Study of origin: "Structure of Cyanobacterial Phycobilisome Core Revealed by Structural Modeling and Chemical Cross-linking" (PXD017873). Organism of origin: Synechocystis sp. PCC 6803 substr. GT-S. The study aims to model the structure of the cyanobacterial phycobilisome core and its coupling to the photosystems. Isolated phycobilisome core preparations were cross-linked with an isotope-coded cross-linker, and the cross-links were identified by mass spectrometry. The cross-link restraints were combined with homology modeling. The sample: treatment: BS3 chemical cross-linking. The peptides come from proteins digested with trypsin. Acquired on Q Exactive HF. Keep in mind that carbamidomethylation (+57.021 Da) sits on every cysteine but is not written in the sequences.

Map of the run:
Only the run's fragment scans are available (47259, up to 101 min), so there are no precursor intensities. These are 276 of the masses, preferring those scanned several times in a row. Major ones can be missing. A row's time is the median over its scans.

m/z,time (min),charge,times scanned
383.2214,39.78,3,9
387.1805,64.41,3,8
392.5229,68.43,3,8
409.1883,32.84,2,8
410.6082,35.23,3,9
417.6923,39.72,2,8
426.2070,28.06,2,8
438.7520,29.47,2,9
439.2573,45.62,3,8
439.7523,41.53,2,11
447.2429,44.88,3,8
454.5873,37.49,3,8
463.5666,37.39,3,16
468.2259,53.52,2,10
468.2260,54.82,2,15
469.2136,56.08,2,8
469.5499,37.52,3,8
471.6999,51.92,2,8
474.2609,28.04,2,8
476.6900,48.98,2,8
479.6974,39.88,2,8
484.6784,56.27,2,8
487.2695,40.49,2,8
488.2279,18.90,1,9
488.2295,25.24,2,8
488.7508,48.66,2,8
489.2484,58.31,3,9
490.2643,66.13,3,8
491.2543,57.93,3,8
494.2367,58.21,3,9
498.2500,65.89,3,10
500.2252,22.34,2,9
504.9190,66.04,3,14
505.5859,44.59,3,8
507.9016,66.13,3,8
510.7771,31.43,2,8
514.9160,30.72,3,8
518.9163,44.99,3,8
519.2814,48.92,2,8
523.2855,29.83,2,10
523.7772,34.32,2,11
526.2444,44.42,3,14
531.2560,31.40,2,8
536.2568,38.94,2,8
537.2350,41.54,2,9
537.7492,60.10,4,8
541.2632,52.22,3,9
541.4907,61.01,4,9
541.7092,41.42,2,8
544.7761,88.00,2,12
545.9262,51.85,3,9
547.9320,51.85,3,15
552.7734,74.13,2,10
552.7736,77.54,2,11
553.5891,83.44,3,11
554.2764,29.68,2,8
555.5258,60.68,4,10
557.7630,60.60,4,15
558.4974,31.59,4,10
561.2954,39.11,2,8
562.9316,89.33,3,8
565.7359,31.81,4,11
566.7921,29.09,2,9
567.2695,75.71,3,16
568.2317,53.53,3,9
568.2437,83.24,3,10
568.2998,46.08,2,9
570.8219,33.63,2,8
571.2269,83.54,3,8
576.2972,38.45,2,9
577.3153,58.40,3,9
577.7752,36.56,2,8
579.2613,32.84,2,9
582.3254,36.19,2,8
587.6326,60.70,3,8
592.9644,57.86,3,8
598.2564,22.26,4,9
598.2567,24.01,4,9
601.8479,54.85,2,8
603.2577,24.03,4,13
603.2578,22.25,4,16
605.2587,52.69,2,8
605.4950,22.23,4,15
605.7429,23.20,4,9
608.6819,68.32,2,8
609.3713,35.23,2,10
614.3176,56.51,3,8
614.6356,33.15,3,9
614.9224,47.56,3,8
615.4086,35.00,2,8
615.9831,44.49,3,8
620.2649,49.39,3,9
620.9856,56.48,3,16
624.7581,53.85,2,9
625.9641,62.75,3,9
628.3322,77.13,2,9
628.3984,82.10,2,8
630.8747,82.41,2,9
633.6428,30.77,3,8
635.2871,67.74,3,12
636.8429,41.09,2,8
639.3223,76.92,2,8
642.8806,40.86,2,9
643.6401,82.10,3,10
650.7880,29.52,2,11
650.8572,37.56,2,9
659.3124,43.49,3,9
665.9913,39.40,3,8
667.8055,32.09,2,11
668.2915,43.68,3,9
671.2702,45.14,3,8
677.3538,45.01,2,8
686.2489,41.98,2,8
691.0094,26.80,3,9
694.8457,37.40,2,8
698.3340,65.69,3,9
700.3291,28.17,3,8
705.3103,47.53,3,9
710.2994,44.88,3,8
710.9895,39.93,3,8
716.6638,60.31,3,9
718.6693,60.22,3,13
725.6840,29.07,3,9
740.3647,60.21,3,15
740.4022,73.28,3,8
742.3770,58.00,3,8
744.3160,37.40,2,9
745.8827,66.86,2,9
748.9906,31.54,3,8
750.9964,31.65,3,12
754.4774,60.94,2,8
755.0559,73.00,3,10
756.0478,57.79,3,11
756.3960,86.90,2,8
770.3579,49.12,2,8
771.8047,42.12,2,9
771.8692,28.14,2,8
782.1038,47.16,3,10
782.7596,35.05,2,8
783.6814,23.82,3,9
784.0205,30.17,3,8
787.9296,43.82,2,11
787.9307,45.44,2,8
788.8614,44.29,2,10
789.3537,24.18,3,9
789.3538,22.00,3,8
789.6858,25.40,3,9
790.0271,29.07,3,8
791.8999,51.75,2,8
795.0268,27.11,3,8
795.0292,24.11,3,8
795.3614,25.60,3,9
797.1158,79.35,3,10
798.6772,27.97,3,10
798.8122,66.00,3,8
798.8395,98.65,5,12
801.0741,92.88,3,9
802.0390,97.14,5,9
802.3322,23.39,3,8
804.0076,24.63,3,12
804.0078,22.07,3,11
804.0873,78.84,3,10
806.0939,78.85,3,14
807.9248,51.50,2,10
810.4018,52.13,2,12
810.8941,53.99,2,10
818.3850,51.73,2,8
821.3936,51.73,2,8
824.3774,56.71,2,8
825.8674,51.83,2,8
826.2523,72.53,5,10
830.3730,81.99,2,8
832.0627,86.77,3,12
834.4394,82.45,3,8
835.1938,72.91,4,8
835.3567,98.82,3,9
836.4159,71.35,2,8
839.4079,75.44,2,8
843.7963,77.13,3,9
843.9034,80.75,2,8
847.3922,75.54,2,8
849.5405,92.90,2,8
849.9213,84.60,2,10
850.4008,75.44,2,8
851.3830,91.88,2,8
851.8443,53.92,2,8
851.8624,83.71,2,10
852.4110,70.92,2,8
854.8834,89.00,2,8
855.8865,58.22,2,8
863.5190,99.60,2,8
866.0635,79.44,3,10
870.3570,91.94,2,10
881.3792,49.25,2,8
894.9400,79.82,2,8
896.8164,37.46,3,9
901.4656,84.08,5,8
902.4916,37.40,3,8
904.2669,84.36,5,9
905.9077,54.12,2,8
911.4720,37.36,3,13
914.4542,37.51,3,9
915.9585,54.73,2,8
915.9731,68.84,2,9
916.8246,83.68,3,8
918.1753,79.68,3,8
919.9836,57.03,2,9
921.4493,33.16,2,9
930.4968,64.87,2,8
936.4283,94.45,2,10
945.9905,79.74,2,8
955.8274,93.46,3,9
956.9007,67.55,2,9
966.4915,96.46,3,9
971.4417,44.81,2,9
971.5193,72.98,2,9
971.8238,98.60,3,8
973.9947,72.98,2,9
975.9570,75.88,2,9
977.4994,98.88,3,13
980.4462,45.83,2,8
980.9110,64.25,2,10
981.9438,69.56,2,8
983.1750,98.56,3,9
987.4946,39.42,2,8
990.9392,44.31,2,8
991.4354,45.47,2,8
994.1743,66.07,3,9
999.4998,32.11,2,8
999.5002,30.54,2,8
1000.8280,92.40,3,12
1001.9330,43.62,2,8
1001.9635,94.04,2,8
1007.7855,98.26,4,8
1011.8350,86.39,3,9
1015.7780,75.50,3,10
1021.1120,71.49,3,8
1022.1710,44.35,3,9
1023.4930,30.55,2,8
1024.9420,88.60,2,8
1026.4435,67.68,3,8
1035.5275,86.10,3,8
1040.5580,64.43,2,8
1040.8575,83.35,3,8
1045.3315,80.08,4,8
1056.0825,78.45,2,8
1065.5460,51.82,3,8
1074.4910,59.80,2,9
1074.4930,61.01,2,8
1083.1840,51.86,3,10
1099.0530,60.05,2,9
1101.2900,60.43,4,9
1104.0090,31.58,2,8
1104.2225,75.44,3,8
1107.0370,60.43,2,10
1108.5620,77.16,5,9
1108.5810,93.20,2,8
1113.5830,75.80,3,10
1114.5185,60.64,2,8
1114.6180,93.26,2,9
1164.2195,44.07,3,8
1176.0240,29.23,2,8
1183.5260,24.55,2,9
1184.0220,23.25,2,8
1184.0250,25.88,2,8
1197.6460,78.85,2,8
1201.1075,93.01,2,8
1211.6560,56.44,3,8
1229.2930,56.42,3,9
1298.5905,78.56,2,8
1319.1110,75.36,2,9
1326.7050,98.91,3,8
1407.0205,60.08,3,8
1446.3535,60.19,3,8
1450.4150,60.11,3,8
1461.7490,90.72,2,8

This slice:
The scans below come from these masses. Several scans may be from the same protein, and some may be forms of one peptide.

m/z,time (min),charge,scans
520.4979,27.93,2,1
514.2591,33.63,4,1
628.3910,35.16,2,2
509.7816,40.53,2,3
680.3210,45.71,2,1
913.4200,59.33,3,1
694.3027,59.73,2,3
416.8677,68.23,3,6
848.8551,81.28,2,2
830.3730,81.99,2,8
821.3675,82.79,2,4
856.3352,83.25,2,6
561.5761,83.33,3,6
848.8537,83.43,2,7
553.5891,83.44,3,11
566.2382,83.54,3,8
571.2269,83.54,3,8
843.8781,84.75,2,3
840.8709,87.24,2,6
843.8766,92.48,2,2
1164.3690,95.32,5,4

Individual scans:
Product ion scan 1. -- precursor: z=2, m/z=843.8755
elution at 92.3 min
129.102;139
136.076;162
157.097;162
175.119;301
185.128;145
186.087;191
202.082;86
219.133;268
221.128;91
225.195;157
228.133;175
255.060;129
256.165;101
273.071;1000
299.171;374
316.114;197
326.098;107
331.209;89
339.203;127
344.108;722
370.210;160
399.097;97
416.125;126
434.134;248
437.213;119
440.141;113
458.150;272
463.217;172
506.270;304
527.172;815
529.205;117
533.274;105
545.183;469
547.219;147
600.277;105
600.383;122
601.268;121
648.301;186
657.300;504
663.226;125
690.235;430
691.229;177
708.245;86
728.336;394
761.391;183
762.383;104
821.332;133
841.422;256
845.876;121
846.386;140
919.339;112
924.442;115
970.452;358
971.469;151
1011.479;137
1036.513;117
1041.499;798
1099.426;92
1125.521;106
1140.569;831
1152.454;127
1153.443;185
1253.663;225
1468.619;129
Matched peaks:
mz,ion
136.076,imm(Y)
219.133,y2
255.060,b2-H2O
273.071,b2
299.171,int(AIN)
316.114,a3
326.098,b3-H2O
344.108,b3
370.210,int(AINA)
440.141,b4-H2O
458.150,b4
463.217,int(LDYA)
527.172,b5-H2O
545.183,b5
690.235,b6-H2O
708.245,b6
821.332,b7
1099.426,b9
1152.454,b10-H2O
1468.619,b13
Candidates:
1. (+27.99)-DEANSYLDYAINALS [0.90]

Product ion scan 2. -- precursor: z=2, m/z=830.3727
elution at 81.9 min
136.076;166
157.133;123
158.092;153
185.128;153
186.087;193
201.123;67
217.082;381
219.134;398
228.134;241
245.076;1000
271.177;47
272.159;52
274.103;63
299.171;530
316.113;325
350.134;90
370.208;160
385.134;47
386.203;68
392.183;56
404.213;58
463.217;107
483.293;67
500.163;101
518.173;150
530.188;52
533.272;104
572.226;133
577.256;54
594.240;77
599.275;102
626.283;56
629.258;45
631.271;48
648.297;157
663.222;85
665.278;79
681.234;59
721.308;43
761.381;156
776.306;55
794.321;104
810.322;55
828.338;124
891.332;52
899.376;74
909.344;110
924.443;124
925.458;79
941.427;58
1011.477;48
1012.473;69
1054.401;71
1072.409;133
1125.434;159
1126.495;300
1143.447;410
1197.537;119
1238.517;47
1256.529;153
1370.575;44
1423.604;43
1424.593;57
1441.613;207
Relative to scan 1, the neutral mass is about 27.01 Da lighter. The peaks in common include that scan's y2. Moved by the same mass: scan 1's b5 to 518.173, b6 to 681.234, b7 to 794.321, b9 to 1072.409, b13 to 1441.613.
Matched peaks:
mz,ion
136.076,imm(Y)
157.133,int(AI-CO)
158.092,int(NA-CO)
185.128,int(AI)
186.087,int(NA)
201.123,y2-H2O
217.082,a2
219.134,y2
228.134,int(IN)
245.076,b2
272.159,y3-H2O
274.103,int(AN(+0.98)S)
299.171,int(AIN)
316.113,b3
350.134,int(DYA)
370.208,int(AINA)
386.203,y4-H2O
392.183,int(YLD)
404.213,y4
463.217,int(LDYA)
500.163,b5-H2O
518.173,b5
663.222,b6-H2O
681.234,b6
776.306,b7-H2O
794.321,b7
891.332,b8-H2O
909.344,b8
1054.401,b9-H2O
1072.409,b9
1125.434,b10-H2O
1143.447,b10
1238.517,b11-H2O
1256.529,b11
1370.575,b12
1423.604,b13-H2O
1424.593,b13-NH3
1441.613,b13
Candidates:
1. DEAN(+0.98)SYLDYAINALS [0.95]

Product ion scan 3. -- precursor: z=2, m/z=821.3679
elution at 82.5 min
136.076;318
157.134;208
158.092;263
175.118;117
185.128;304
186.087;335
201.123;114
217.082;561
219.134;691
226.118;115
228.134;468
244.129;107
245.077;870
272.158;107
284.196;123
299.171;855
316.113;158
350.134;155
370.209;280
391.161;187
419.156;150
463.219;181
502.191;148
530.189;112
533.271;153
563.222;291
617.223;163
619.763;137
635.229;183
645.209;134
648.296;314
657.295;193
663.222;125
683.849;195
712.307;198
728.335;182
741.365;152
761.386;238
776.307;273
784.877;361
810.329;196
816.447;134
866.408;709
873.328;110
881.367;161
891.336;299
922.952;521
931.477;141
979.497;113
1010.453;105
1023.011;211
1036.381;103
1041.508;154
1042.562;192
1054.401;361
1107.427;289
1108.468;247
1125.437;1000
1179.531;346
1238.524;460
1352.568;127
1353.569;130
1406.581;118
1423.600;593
Relative to scan 2, this peptide measures about 18.01 Da lighter. Shared peaks include scan 2's b2, b3 and y2. Shifted by that mass: that scan's b6 to 663.222, b7 to 776.307, b8 to 891.336, b9 to 1054.401, b10 to 1125.437.
Matched peaks:
mz,ion
136.076,imm(Y)
157.134,int(AI-CO)
158.092,int(NA-CO)
185.128,int(AI)
186.087,int(NA)
201.123,y2-H2O
217.082,a2
219.134,y2
228.134,int(IN)
245.077,b2
272.158,y3-H2O
299.171,int(AIN)
316.113,b3
350.134,int(DYA)
370.209,int(AINA)
419.156,int(AN(-17.03)SY)
463.219,int(LDYA)
635.229,a6
645.209,b6-H2O
663.222,b6
776.307,b7
873.328,b8-H2O
891.336,b8
979.497,y9
1036.381,b9-H2O
1054.401,b9
1107.427,b10-H2O
1125.437,b10
1238.524,b11
1352.568,b12
1353.569,b12 isotope
1406.581,b13-NH3
1423.600,b13
Candidates:
1. DEAN(-17.03)SYLDYAINALS [0.70]

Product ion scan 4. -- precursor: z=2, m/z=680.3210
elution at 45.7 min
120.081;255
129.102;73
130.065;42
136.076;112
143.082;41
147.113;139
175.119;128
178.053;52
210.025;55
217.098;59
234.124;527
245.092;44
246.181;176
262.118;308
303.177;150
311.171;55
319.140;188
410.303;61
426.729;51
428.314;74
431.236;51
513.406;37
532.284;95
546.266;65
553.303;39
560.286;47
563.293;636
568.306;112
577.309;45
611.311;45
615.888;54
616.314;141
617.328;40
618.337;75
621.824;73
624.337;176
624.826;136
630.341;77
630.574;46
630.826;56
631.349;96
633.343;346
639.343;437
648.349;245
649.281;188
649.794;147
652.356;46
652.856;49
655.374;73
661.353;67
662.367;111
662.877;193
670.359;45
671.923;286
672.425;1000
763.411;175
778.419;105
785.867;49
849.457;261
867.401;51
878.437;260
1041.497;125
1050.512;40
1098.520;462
Matched peaks:
mz,ion
120.081,imm(F)
136.076,imm(Y)
175.119,y1
234.124,a2
245.092,b2-NH3
262.118,b2
303.177,y2
319.140,b3
546.266,y4-NH3
563.293,y4
662.367,y5
763.411,y6
878.437,y7
1041.497,y8
1098.520,y9
Candidates:
1. NFGYDTVPYQR [0.99]

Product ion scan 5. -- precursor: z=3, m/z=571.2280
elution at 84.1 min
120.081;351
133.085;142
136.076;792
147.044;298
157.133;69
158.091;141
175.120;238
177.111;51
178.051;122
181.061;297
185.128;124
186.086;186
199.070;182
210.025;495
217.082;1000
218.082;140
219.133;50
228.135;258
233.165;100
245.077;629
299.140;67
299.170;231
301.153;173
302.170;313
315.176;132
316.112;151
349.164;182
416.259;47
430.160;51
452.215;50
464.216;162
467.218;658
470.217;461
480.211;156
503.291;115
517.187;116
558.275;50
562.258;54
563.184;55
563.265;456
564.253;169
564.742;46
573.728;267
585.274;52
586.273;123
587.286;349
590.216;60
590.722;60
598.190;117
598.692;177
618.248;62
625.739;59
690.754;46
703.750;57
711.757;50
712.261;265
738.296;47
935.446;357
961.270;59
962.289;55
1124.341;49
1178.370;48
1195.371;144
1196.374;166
Compared with scan 2, this peptide measures about 51.93 Da heavier. Recurring here: that scan's b2, b3 and y2. Moved by the same mass: scan 2's b8 to 961.270, b9 to 1124.341, b10 to 1195.371.
Matched peaks:
mz,ion
136.076,imm(Y)
217.082,a2
219.133,y2
245.077,b2
299.170,int(AIN)
316.112,b3
430.160,b4
517.187,b5
961.270,b8
1124.341,b9
1195.371,b10
1196.374,b10 isotope
Candidates:
1. DEANSYLDYAINALS, carrying an iron(III) ion in place of three protons (+52.911 Da) at an undetermined site [0.75]

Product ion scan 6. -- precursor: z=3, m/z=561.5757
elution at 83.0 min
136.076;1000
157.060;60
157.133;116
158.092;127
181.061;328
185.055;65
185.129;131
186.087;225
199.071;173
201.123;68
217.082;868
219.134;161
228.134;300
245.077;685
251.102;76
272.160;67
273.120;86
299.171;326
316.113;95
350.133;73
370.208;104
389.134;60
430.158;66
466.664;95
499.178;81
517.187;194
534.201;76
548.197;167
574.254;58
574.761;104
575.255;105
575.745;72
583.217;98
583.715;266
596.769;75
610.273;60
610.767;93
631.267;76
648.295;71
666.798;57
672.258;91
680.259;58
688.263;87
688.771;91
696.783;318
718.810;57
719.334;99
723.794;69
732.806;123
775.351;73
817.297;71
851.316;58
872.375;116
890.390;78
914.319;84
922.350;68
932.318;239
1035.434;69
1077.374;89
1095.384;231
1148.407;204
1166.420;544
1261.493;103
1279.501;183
Compared with scan 2, the neutral mass is about 22.97 Da heavier. Recurring here: that scan's b2, b3 and y2. Shifted by that mass: scan 2's b8 to 932.318, b9 to 1095.384, b10 to 1166.420, b11 to 1279.501.
Matched peaks:
mz,ion
136.076,imm(Y)
157.133,int(AI-CO)
158.092,int(AN-CO)
185.129,int(AI)
186.087,int(AN)
201.123,y2-H2O
217.082,a2
219.134,y2
228.134,int(IN)
245.077,b2
251.102,int(SY)
272.160,y3-H2O
273.120,int(ANS)
299.171,int(AIN)
316.113,b3
370.208,int(AINA)
430.158,b4
499.178,b5-H2O
517.187,b5
680.259,b6
872.375,y8-H2O
890.390,y8
914.319,b8-H2O
932.318,b8
1077.374,b9-H2O
1095.384,b9
1148.407,b10-H2O
1166.420,b10
1261.493,b11-H2O
1279.501,b11
Candidates:
1. DEANSYLDYAINALS, carrying an aluminium ion in place of three protons (+23.958 Da) at an undetermined site [0.90]

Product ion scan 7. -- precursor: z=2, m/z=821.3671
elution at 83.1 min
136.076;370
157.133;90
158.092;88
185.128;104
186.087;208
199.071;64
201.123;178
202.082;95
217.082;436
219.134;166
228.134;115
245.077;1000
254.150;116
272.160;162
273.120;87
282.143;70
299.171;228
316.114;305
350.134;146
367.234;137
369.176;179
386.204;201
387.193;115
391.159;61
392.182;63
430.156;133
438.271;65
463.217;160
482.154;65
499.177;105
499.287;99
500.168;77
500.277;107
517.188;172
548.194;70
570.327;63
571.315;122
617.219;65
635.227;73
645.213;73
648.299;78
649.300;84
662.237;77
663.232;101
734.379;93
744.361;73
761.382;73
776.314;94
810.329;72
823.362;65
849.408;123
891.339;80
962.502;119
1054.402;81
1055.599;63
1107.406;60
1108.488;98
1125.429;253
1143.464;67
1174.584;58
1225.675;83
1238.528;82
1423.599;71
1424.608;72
Matched peaks:
mz,ion
136.076,imm(Y)
157.133,int(AI-CO)
158.092,int(NA-CO)
185.128,int(AI)
186.087,int(NA)
201.123,y2-H2O
217.082,a2
219.134,y2
228.134,int(IN)
245.077,b2
272.160,y3-H2O
299.171,int(AIN)
316.114,b3
350.134,int(DYA)
386.204,y4-H2O
387.193,y4-NH3
392.182,int(YLD)
463.217,int(LDYA)
482.154,b5-H2O
499.287,y5-H2O
500.168,b5
500.277,y5-NH3
570.327,y6-H2O
571.315,y6-NH3
635.227,a6
645.213,b6-H2O
663.232,b6
734.379,y7-NH3
776.314,b7
849.408,y8-NH3
891.339,b8
962.502,y9-NH3
1054.402,b9
1107.406,b10-H2O
1125.429,b10
1238.528,b11
1423.599,b13
1424.608,b13 isotope
Candidates:
1. DEAN(-17.03)SYLDYAINALS [0.25]
2. DEANSYLDYAIN(-17.03)ALS [0.05]
These differ only in where the modification sits.

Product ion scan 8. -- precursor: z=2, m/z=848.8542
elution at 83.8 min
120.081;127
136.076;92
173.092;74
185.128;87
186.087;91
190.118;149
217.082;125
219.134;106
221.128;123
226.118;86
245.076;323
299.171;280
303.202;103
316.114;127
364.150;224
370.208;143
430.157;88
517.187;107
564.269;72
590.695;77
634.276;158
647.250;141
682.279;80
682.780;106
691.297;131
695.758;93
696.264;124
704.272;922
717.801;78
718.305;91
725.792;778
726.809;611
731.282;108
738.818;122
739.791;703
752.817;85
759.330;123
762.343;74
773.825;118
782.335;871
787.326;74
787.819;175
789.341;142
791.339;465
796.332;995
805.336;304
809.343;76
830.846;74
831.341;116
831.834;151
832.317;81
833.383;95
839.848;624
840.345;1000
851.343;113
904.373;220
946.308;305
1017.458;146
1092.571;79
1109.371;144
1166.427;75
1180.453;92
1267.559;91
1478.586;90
Relative to scan 1, this peptide measures about 9.96 Da heavier. The peaks in common include that scan's y2. Moved by the same mass: scan 1's b9 to 1109.371, b13 to 1478.586.
Matched peaks:
mz,ion
136.076,imm(Y)
217.082,a2
219.134,y2
245.076,b2
299.171,int(AIN)
316.114,b3
370.208,int(AINA)
430.157,b4
517.187,b5
839.848,precursor-H2O++
840.345,precursor-NH3++
904.373,y8
946.308,b8
1017.458,y9
1109.371,b9
1267.559,y11
1478.586,b13
Candidates:
1. DEANSYLDYAINALS with a calcium ion in place of two protons (+37.947 Da) (unlocalised) [0.90]

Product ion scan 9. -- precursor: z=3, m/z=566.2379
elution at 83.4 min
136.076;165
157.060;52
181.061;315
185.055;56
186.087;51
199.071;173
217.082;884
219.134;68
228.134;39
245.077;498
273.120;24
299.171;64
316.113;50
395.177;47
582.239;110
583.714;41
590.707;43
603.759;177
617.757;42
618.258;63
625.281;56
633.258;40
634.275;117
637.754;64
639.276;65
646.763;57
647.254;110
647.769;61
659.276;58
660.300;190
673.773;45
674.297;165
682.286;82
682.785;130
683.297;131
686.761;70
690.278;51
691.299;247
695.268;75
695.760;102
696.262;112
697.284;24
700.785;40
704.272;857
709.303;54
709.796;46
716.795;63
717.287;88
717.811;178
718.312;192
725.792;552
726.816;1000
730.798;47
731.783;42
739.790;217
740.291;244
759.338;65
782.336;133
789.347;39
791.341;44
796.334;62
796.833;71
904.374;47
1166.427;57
Matched peaks:
mz,ion
136.076,imm(Y)
217.082,a2
219.134,y2
245.077,b2
316.113,b3
904.374,y8
Candidates:
1. DEANSYLDYAINALS, carrying a calcium ion in place of two protons (+37.947 Da) at an undetermined site [0.40]

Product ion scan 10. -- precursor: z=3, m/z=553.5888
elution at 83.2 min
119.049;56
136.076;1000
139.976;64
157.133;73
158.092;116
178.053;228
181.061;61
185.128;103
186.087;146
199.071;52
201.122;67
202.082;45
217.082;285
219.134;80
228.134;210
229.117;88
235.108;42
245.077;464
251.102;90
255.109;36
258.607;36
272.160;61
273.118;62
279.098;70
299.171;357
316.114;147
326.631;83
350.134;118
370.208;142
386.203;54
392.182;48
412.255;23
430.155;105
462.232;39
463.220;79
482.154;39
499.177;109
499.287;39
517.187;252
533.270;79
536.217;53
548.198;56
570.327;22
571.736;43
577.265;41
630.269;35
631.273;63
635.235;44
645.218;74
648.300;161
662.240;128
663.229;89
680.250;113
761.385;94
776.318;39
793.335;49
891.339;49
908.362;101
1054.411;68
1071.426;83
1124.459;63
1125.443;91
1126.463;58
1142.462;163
Relative to scan 2, this peptide measures about 0.99 Da lighter. The peaks in common include scan 2's b2, b3 and y2. Moved by the same mass: that scan's b5 to 517.187, b6 to 680.250, b7 to 793.335, b8 to 908.362, b9 to 1071.426.
Matched peaks:
mz,ion
136.076,imm(Y)
157.133,int(AI-CO)
158.092,int(AN-CO)
185.128,int(AI)
186.087,int(AN)
201.122,y2-H2O
202.082,int(NS)
217.082,a2
219.134,y2
228.134,int(IN)
229.117,int(LD)
235.108,int(YA)
245.077,b2
251.102,int(SY)
255.109,int(ANS-H2O)
272.160,y3-H2O
273.118,int(ANS)
279.098,int(DY)
299.171,int(AIN)
316.114,b3
350.134,int(DYA)
370.208,int(AINA)
386.203,y4-H2O
392.182,int(YLD)
412.255,int(INAL)
430.155,b4
462.232,int(YAIN)
463.220,int(LDYA)
499.177,b5-H2O
499.287,y5-H2O
517.187,b5
570.327,y6-H2O
662.240,b6-H2O
663.229,b6-NH3
680.250,b6
793.335,b7
891.339,b8-NH3
908.362,b8
1071.426,b9
1124.459,b10-H2O
1125.443,b10-NH3
1142.462,b10
Candidates:
1. DEANSYLDYAINALS [0.99]

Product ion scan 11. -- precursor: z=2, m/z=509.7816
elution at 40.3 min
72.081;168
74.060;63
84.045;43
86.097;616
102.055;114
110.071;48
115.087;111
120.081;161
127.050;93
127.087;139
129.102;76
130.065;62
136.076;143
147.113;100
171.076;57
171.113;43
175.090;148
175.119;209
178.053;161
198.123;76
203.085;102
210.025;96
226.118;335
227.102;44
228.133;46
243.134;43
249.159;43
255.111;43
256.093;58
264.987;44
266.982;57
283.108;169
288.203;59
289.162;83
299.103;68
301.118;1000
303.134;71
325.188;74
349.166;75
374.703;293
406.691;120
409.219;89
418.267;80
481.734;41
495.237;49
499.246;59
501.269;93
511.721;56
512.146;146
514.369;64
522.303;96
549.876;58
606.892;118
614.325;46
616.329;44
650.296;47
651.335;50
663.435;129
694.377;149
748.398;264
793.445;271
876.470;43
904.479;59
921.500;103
Matched peaks:
mz,ion
72.081,imm(V)
74.060,imm(T)
84.045,imm(E-H2O)
86.097,imm(L/I)
102.055,imm(E)
120.081,imm(F)
129.102,y1-H2O
147.113,y1
198.123,a2
226.118,b2
325.188,b3
418.267,y4
501.269,precursor-NH3++
694.377,y6
793.445,y7
904.479,y8-NH3
921.500,y8
Candidates:
1. PQVFETGIK [0.98]

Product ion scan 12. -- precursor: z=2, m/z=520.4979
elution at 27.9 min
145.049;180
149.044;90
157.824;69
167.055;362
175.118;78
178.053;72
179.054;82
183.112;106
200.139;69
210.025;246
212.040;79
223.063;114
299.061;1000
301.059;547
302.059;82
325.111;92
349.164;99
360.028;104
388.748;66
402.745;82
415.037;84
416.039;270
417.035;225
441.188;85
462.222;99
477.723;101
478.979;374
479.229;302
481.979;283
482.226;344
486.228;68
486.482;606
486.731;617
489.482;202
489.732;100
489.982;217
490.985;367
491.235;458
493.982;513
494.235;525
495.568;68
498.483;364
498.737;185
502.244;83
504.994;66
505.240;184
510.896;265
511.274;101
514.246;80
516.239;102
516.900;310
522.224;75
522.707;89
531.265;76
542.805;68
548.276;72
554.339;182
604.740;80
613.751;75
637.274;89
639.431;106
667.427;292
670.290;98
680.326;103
Matched peaks: none made
Candidates: no peptide assigned

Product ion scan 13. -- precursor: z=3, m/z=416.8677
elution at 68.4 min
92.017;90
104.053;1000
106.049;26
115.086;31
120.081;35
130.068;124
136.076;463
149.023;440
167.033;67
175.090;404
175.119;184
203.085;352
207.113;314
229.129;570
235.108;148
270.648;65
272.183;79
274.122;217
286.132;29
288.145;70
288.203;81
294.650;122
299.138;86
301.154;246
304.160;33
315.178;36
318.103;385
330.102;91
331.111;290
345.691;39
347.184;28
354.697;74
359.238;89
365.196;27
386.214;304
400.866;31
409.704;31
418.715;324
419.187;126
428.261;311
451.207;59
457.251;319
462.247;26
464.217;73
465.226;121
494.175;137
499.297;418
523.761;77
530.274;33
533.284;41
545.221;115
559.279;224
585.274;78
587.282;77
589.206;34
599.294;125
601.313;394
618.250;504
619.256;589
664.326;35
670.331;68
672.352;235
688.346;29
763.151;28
Matched peaks: none made
Candidates: unknown

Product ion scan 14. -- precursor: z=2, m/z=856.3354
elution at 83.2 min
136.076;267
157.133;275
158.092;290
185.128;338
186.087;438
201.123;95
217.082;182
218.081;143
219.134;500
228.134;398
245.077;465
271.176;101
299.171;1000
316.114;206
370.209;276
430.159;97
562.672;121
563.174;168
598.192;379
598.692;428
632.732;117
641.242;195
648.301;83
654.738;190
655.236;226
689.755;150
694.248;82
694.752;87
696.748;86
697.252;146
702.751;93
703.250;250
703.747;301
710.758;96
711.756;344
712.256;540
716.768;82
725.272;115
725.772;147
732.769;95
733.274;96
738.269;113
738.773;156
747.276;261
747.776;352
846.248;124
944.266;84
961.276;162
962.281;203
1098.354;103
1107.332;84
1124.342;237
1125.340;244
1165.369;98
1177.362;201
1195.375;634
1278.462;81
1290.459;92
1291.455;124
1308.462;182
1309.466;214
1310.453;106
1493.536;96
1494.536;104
Compared with scan 10, this peptide measures about 52.91 Da heavier. The peaks in common include that scan's b2, b3, b4 and y2. Moved by the same mass: scan 10's b8 to 961.276, b9 to 1124.342, b10 to 1195.375.
Matched peaks:
mz,ion
136.076,imm(Y)
201.123,y2-H2O
217.082,a2
219.134,y2
245.077,b2
299.171,int(AIN)
316.114,b3
370.209,int(AINA)
430.159,b4
961.276,b8
1124.342,b9
1125.340,b9 isotope
1177.362,b10-H2O
1195.375,b10
1290.459,b11-H2O
1291.455,b11-H2O isotope
1308.462,b11
1309.466,b11 isotope
1493.536,b13
1494.536,b13 isotope
Candidates:
1. DEANSYLDYAINALS plus an iron(III) ion in place of three protons (+52.911 Da), site not determined [0.90]

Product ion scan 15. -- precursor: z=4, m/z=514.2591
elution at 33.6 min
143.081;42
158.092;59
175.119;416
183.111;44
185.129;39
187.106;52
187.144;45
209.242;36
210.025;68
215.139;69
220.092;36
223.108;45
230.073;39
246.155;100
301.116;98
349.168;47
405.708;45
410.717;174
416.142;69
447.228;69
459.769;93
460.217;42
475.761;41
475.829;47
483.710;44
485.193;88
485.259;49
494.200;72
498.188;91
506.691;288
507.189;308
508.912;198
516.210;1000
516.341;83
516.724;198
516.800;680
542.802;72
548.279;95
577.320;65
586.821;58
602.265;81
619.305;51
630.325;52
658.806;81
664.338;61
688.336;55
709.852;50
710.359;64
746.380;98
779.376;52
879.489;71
Matched peaks: none made
Candidates: unknown

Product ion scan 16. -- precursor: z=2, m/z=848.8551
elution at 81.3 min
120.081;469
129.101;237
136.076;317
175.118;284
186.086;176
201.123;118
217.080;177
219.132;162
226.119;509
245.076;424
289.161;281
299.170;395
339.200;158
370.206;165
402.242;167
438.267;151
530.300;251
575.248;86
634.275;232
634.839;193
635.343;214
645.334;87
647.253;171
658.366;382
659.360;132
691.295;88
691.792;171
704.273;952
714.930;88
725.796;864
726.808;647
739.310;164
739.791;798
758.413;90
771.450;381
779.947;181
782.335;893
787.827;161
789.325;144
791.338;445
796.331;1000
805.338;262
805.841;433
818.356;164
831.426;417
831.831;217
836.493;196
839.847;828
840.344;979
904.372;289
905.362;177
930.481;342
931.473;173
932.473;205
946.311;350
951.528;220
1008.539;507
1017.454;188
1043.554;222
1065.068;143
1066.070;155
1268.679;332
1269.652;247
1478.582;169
Matched peaks:
mz,ion
136.076,imm(Y)
201.123,y2-H2O
217.080,a2
219.132,y2
245.076,b2
839.847,precursor-H2O++
840.344,precursor-NH3++
904.372,y8
946.311,b8
1017.454,y9
1478.582,b13
Candidates:
1. DEANSYLDYAINALS with a calcium ion in place of two protons (+37.947 Da); the site is not settled [0.40]

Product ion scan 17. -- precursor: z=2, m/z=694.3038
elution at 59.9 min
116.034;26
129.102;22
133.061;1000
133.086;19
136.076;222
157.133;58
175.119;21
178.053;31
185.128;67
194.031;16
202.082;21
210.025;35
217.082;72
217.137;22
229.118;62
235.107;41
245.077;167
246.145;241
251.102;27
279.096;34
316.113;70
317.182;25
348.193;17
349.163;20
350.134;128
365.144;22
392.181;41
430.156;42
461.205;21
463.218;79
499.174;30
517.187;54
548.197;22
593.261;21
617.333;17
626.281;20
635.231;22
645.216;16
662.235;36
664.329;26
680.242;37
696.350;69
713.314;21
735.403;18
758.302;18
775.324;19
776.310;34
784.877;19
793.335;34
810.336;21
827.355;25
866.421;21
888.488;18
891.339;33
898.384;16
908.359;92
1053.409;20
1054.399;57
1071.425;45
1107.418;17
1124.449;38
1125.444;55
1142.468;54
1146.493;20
Relative to scan 10, the neutral mass is about 271.15 Da lighter. Recurring here: scan 10's b2, b3, b4, b5, b7, b8, b9 and b10.
Matched peaks:
mz,ion
116.034,y1-NH3
133.061,y1
136.076,imm(Y)
157.133,int(AI-CO)
185.128,int(AI)
202.082,int(NS)
217.082,a2
229.118,y2-NH3
235.107,int(YA)
245.077,b2
246.145,y2
251.102,int(SY)
279.096,int(DY)
316.113,b3
317.182,y3
348.193,int(YAI)
350.134,int(DYA)
365.144,int(NSY)
392.181,int(YLD)
430.156,b4
463.218,y4-NH3
499.174,b5-H2O
517.187,b5
662.235,b6-H2O
775.324,b7-H2O
776.310,b7-NH3
793.335,b7
891.339,b8-NH3
908.359,b8
1053.409,b9-H2O
1054.399,b9-NH3
1071.425,b9
1124.449,b10-H2O
1125.444,b10-NH3
1142.468,b10
Candidates:
1. DEANSYLDYAIN [0.99]

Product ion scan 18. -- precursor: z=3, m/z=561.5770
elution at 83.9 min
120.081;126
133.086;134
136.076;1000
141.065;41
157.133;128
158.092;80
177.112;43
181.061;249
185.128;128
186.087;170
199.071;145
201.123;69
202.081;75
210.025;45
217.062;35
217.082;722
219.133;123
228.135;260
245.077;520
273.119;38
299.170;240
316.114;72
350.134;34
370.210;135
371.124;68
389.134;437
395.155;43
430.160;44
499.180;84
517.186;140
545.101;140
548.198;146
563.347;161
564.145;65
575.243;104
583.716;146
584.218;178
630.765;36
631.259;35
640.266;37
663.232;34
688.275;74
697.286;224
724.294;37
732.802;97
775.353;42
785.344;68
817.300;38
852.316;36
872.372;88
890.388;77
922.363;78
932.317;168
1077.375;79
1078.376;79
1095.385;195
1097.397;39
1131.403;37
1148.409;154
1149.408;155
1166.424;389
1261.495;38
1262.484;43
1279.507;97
Same precursor as scan 6. Recurring here: that scan's b4, b5, b8, b9, b10, b11, y2 and y8.
Matched peaks:
mz,ion
136.076,imm(Y)
157.133,int(AI-CO)
158.092,int(AN-CO)
185.128,int(AI)
186.087,int(AN)
201.123,y2-H2O
202.081,int(NS)
217.082,a2
219.133,y2
228.135,int(IN)
245.077,b2
273.119,int(ANS)
299.170,int(AIN)
316.114,b3
370.210,int(AINA)
430.160,b4
499.180,b5-H2O
517.186,b5
663.232,b6-NH3
872.372,y8-H2O
890.388,y8
932.317,b8
1077.375,b9-H2O
1078.376,b9-NH3
1095.385,b9
1148.409,b10-H2O
1149.408,b10-NH3
1166.424,b10
1261.495,b11-H2O
1262.484,b11-NH3
1279.507,b11
Candidates:
1. DEANSYLDYAINALS with an aluminium ion in place of three protons (+23.958 Da) (unlocalised) [0.90]

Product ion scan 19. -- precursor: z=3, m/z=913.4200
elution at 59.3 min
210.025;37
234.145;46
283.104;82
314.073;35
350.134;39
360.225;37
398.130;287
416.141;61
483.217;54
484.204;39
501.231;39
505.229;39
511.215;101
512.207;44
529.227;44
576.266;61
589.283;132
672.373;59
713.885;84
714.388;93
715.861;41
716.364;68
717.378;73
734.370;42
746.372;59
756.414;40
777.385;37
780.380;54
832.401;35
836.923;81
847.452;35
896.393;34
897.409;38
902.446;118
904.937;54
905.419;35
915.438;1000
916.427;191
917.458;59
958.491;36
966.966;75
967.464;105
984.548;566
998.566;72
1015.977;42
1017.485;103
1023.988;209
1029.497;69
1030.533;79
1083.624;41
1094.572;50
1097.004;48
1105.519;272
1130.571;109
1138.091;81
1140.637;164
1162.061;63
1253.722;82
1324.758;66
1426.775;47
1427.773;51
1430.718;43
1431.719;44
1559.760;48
Matched peaks:
mz,ion
234.145,y2
283.104,b3-H2O
398.130,b4-H2O
416.141,b4
501.231,a5
511.215,b5-H2O
529.227,b5
589.283,y5
715.861,y13++
716.364,y13++ isotope
717.378,y6
780.380,y14++
832.401,y7
836.923,y15++
902.446,y16++
966.966,y17++
967.464,y17++ isotope
1017.485,y9
1023.988,y18++
1097.004,y19-NH3++
1105.519,y19++
1130.571,y10
1162.061,y20++
1430.718,y13
1431.719,y13 isotope
1559.760,y14
Candidates:
1. EGNDLYNEMIESNVINADKPEESK [0.99]

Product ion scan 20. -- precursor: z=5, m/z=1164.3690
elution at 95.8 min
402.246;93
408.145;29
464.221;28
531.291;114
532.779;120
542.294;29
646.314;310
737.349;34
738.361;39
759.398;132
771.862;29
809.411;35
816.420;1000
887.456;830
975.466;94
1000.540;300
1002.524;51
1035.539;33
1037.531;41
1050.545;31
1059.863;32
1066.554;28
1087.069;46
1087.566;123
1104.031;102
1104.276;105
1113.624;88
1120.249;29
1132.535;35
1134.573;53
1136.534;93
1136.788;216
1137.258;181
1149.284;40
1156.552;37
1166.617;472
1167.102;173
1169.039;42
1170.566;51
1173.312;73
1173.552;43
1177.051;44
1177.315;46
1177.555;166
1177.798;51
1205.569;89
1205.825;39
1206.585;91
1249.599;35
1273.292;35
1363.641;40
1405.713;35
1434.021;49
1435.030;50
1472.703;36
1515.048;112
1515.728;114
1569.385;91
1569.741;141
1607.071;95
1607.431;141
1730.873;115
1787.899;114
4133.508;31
Matched peaks: none made
Candidates: no reliable match

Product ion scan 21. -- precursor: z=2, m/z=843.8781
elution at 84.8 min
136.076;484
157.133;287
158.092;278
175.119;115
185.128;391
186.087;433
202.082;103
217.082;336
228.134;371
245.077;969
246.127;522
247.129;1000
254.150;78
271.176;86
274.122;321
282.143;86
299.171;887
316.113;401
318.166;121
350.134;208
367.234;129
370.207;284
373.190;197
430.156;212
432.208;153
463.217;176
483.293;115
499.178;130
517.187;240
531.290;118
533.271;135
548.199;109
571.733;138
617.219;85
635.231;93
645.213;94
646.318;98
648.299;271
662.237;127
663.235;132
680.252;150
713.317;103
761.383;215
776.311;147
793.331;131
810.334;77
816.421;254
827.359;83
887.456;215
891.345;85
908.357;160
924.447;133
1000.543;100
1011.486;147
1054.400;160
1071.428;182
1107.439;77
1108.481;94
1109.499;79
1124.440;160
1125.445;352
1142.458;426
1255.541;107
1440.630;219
Compared with scan 10, the neutral mass is about 28.00 Da heavier. The peaks in common include that scan's b3, b4, b5, b6, b7, b8, b9 and b10. Moved by the same mass: scan 10's y2 to 247.129.
Matched peaks:
mz,ion
136.076,imm(Y)
157.133,int(AI-CO)
158.092,int(AN-CO)
185.128,int(AI)
186.087,int(AN)
202.082,int(NS)
217.082,a2
228.134,int(IN)
245.077,b2
247.129,y2
299.171,int(AIN)
316.113,b3
318.166,y3
350.134,int(DYA)
370.207,int(AINA)
430.156,b4
432.208,y4
463.217,int(LDYA)
499.178,b5-H2O
517.187,b5
662.237,b6-H2O
680.252,b6
761.383,y7-H2O
776.311,b7-NH3
793.331,b7
908.357,b8
1054.400,b9-NH3
1071.428,b9
1125.445,b10-NH3
1142.458,b10
1255.541,b11
1440.630,b13
Candidates:
1. DEANSYLDYAINALS(+27.99) [0.90]

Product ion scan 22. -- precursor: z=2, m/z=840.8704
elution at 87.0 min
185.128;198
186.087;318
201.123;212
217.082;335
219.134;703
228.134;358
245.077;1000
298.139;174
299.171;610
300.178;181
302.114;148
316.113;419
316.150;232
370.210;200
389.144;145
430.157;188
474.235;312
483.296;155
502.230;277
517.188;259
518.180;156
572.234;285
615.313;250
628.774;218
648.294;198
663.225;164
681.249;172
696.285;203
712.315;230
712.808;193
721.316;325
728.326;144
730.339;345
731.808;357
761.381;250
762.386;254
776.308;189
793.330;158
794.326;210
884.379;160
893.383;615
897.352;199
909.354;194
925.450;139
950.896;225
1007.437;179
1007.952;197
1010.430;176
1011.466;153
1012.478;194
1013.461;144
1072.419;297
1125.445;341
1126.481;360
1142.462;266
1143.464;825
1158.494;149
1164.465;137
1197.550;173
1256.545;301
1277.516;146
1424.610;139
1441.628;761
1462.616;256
Compared with scan 10, this peptide measures about 21.98 Da heavier. The peaks in common include that scan's b2, b3, b4, b5, b7 and y2.
Matched peaks:
mz,ion
201.123,y2-H2O
217.082,a2
219.134,y2
245.077,b2
299.171,int(AIN)
316.113,b3
370.210,int(AINA)
430.157,b4
517.188,b5
663.225,b6-NH3
776.308,b7-NH3
793.330,b7
1277.516,b11
1462.616,b13
Candidates:
1. DEANSYLDYAINALS with a sodium ion in place of a proton (+21.982 Da) (unlocalised) [0.90]

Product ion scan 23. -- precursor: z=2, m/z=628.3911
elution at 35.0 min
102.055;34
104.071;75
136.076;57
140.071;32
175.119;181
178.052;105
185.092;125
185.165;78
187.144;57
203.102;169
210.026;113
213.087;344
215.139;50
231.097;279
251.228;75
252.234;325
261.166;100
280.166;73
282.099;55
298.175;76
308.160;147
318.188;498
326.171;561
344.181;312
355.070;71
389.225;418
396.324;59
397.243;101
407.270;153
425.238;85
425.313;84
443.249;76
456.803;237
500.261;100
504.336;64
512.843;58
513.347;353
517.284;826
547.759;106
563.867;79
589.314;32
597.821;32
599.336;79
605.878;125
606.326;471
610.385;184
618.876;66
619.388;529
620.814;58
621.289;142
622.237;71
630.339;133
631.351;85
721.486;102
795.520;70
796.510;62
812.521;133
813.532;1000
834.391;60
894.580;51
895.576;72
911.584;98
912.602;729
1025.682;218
Matched peaks: none made
Candidates: no confident match

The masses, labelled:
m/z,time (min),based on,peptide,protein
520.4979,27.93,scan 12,not assigned,-
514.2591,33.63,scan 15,not assigned,-
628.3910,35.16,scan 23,not assigned,-
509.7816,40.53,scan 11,PQVFETGIK,atpD
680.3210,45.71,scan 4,NFGYDTVPYQR,cpcL (or a close relative)
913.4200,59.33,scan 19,EGNDLYNEMIESNVINADKPEESK,atpD
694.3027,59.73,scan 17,DEANSYLDYAIN,cpcA
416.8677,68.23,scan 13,not assigned,-
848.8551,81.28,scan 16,"DEANSYLDYAINALS and a calcium ion in place of two protons (+37.947 Da), position not fixed by the fragments (only a guess)","cpcA, if the peptide is right"
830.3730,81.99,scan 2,DEAN(+0.98)SYLDYAINALS,cpcA
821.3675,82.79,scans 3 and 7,DEAN(-17.03)SYLDYAINALS (uncertain),"cpcA, if the peptide is right"
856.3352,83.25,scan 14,"DEANSYLDYAINALS and an iron(III) ion in place of three protons (+52.911 Da), position not fixed by the fragments",cpcA
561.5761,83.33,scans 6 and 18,DEANSYLDYAINALS + an aluminium ion in place of three protons (+23.958 Da) (site open),cpcA
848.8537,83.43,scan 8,DEANSYLDYAINALS + a calcium ion in place of two protons (+37.947 Da) (site open),cpcA
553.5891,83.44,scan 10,DEANSYLDYAINALS,cpcA
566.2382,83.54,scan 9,"DEANSYLDYAINALS, carrying a calcium ion in place of two protons (+37.947 Da) at an undetermined site (only a guess)","cpcA, if the peptide is right"
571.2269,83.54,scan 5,DEANSYLDYAINALS + an iron(III) ion in place of three protons (+52.911 Da) (site open) (uncertain),"cpcA, if the peptide is right"
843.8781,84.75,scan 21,DEANSYLDYAINALS(+27.99),cpcA
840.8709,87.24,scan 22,DEANSYLDYAINALS with a sodium ion in place of a proton (+21.982 Da) (unlocalised),cpcA
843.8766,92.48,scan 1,(+27.99)-DEANSYLDYAINALS,cpcA
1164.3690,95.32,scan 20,not assigned,-

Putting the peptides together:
- Scans 1, 2, 6, 8, 10, 14, 17, 18, 21 and 22: 2 peptides of C-phycocyanin alpha subunit (cpcA, Q54715). These scans cover residues 148-162 of its 162 residues. Scans 3, 5, 7, 9 and 16 may belong here too.
- Scans 11 and 19: 2 peptides of ATP synthase subunit beta (atpD, P26527). These scans cover residues 136-144 and 198-221 of its 483 residues.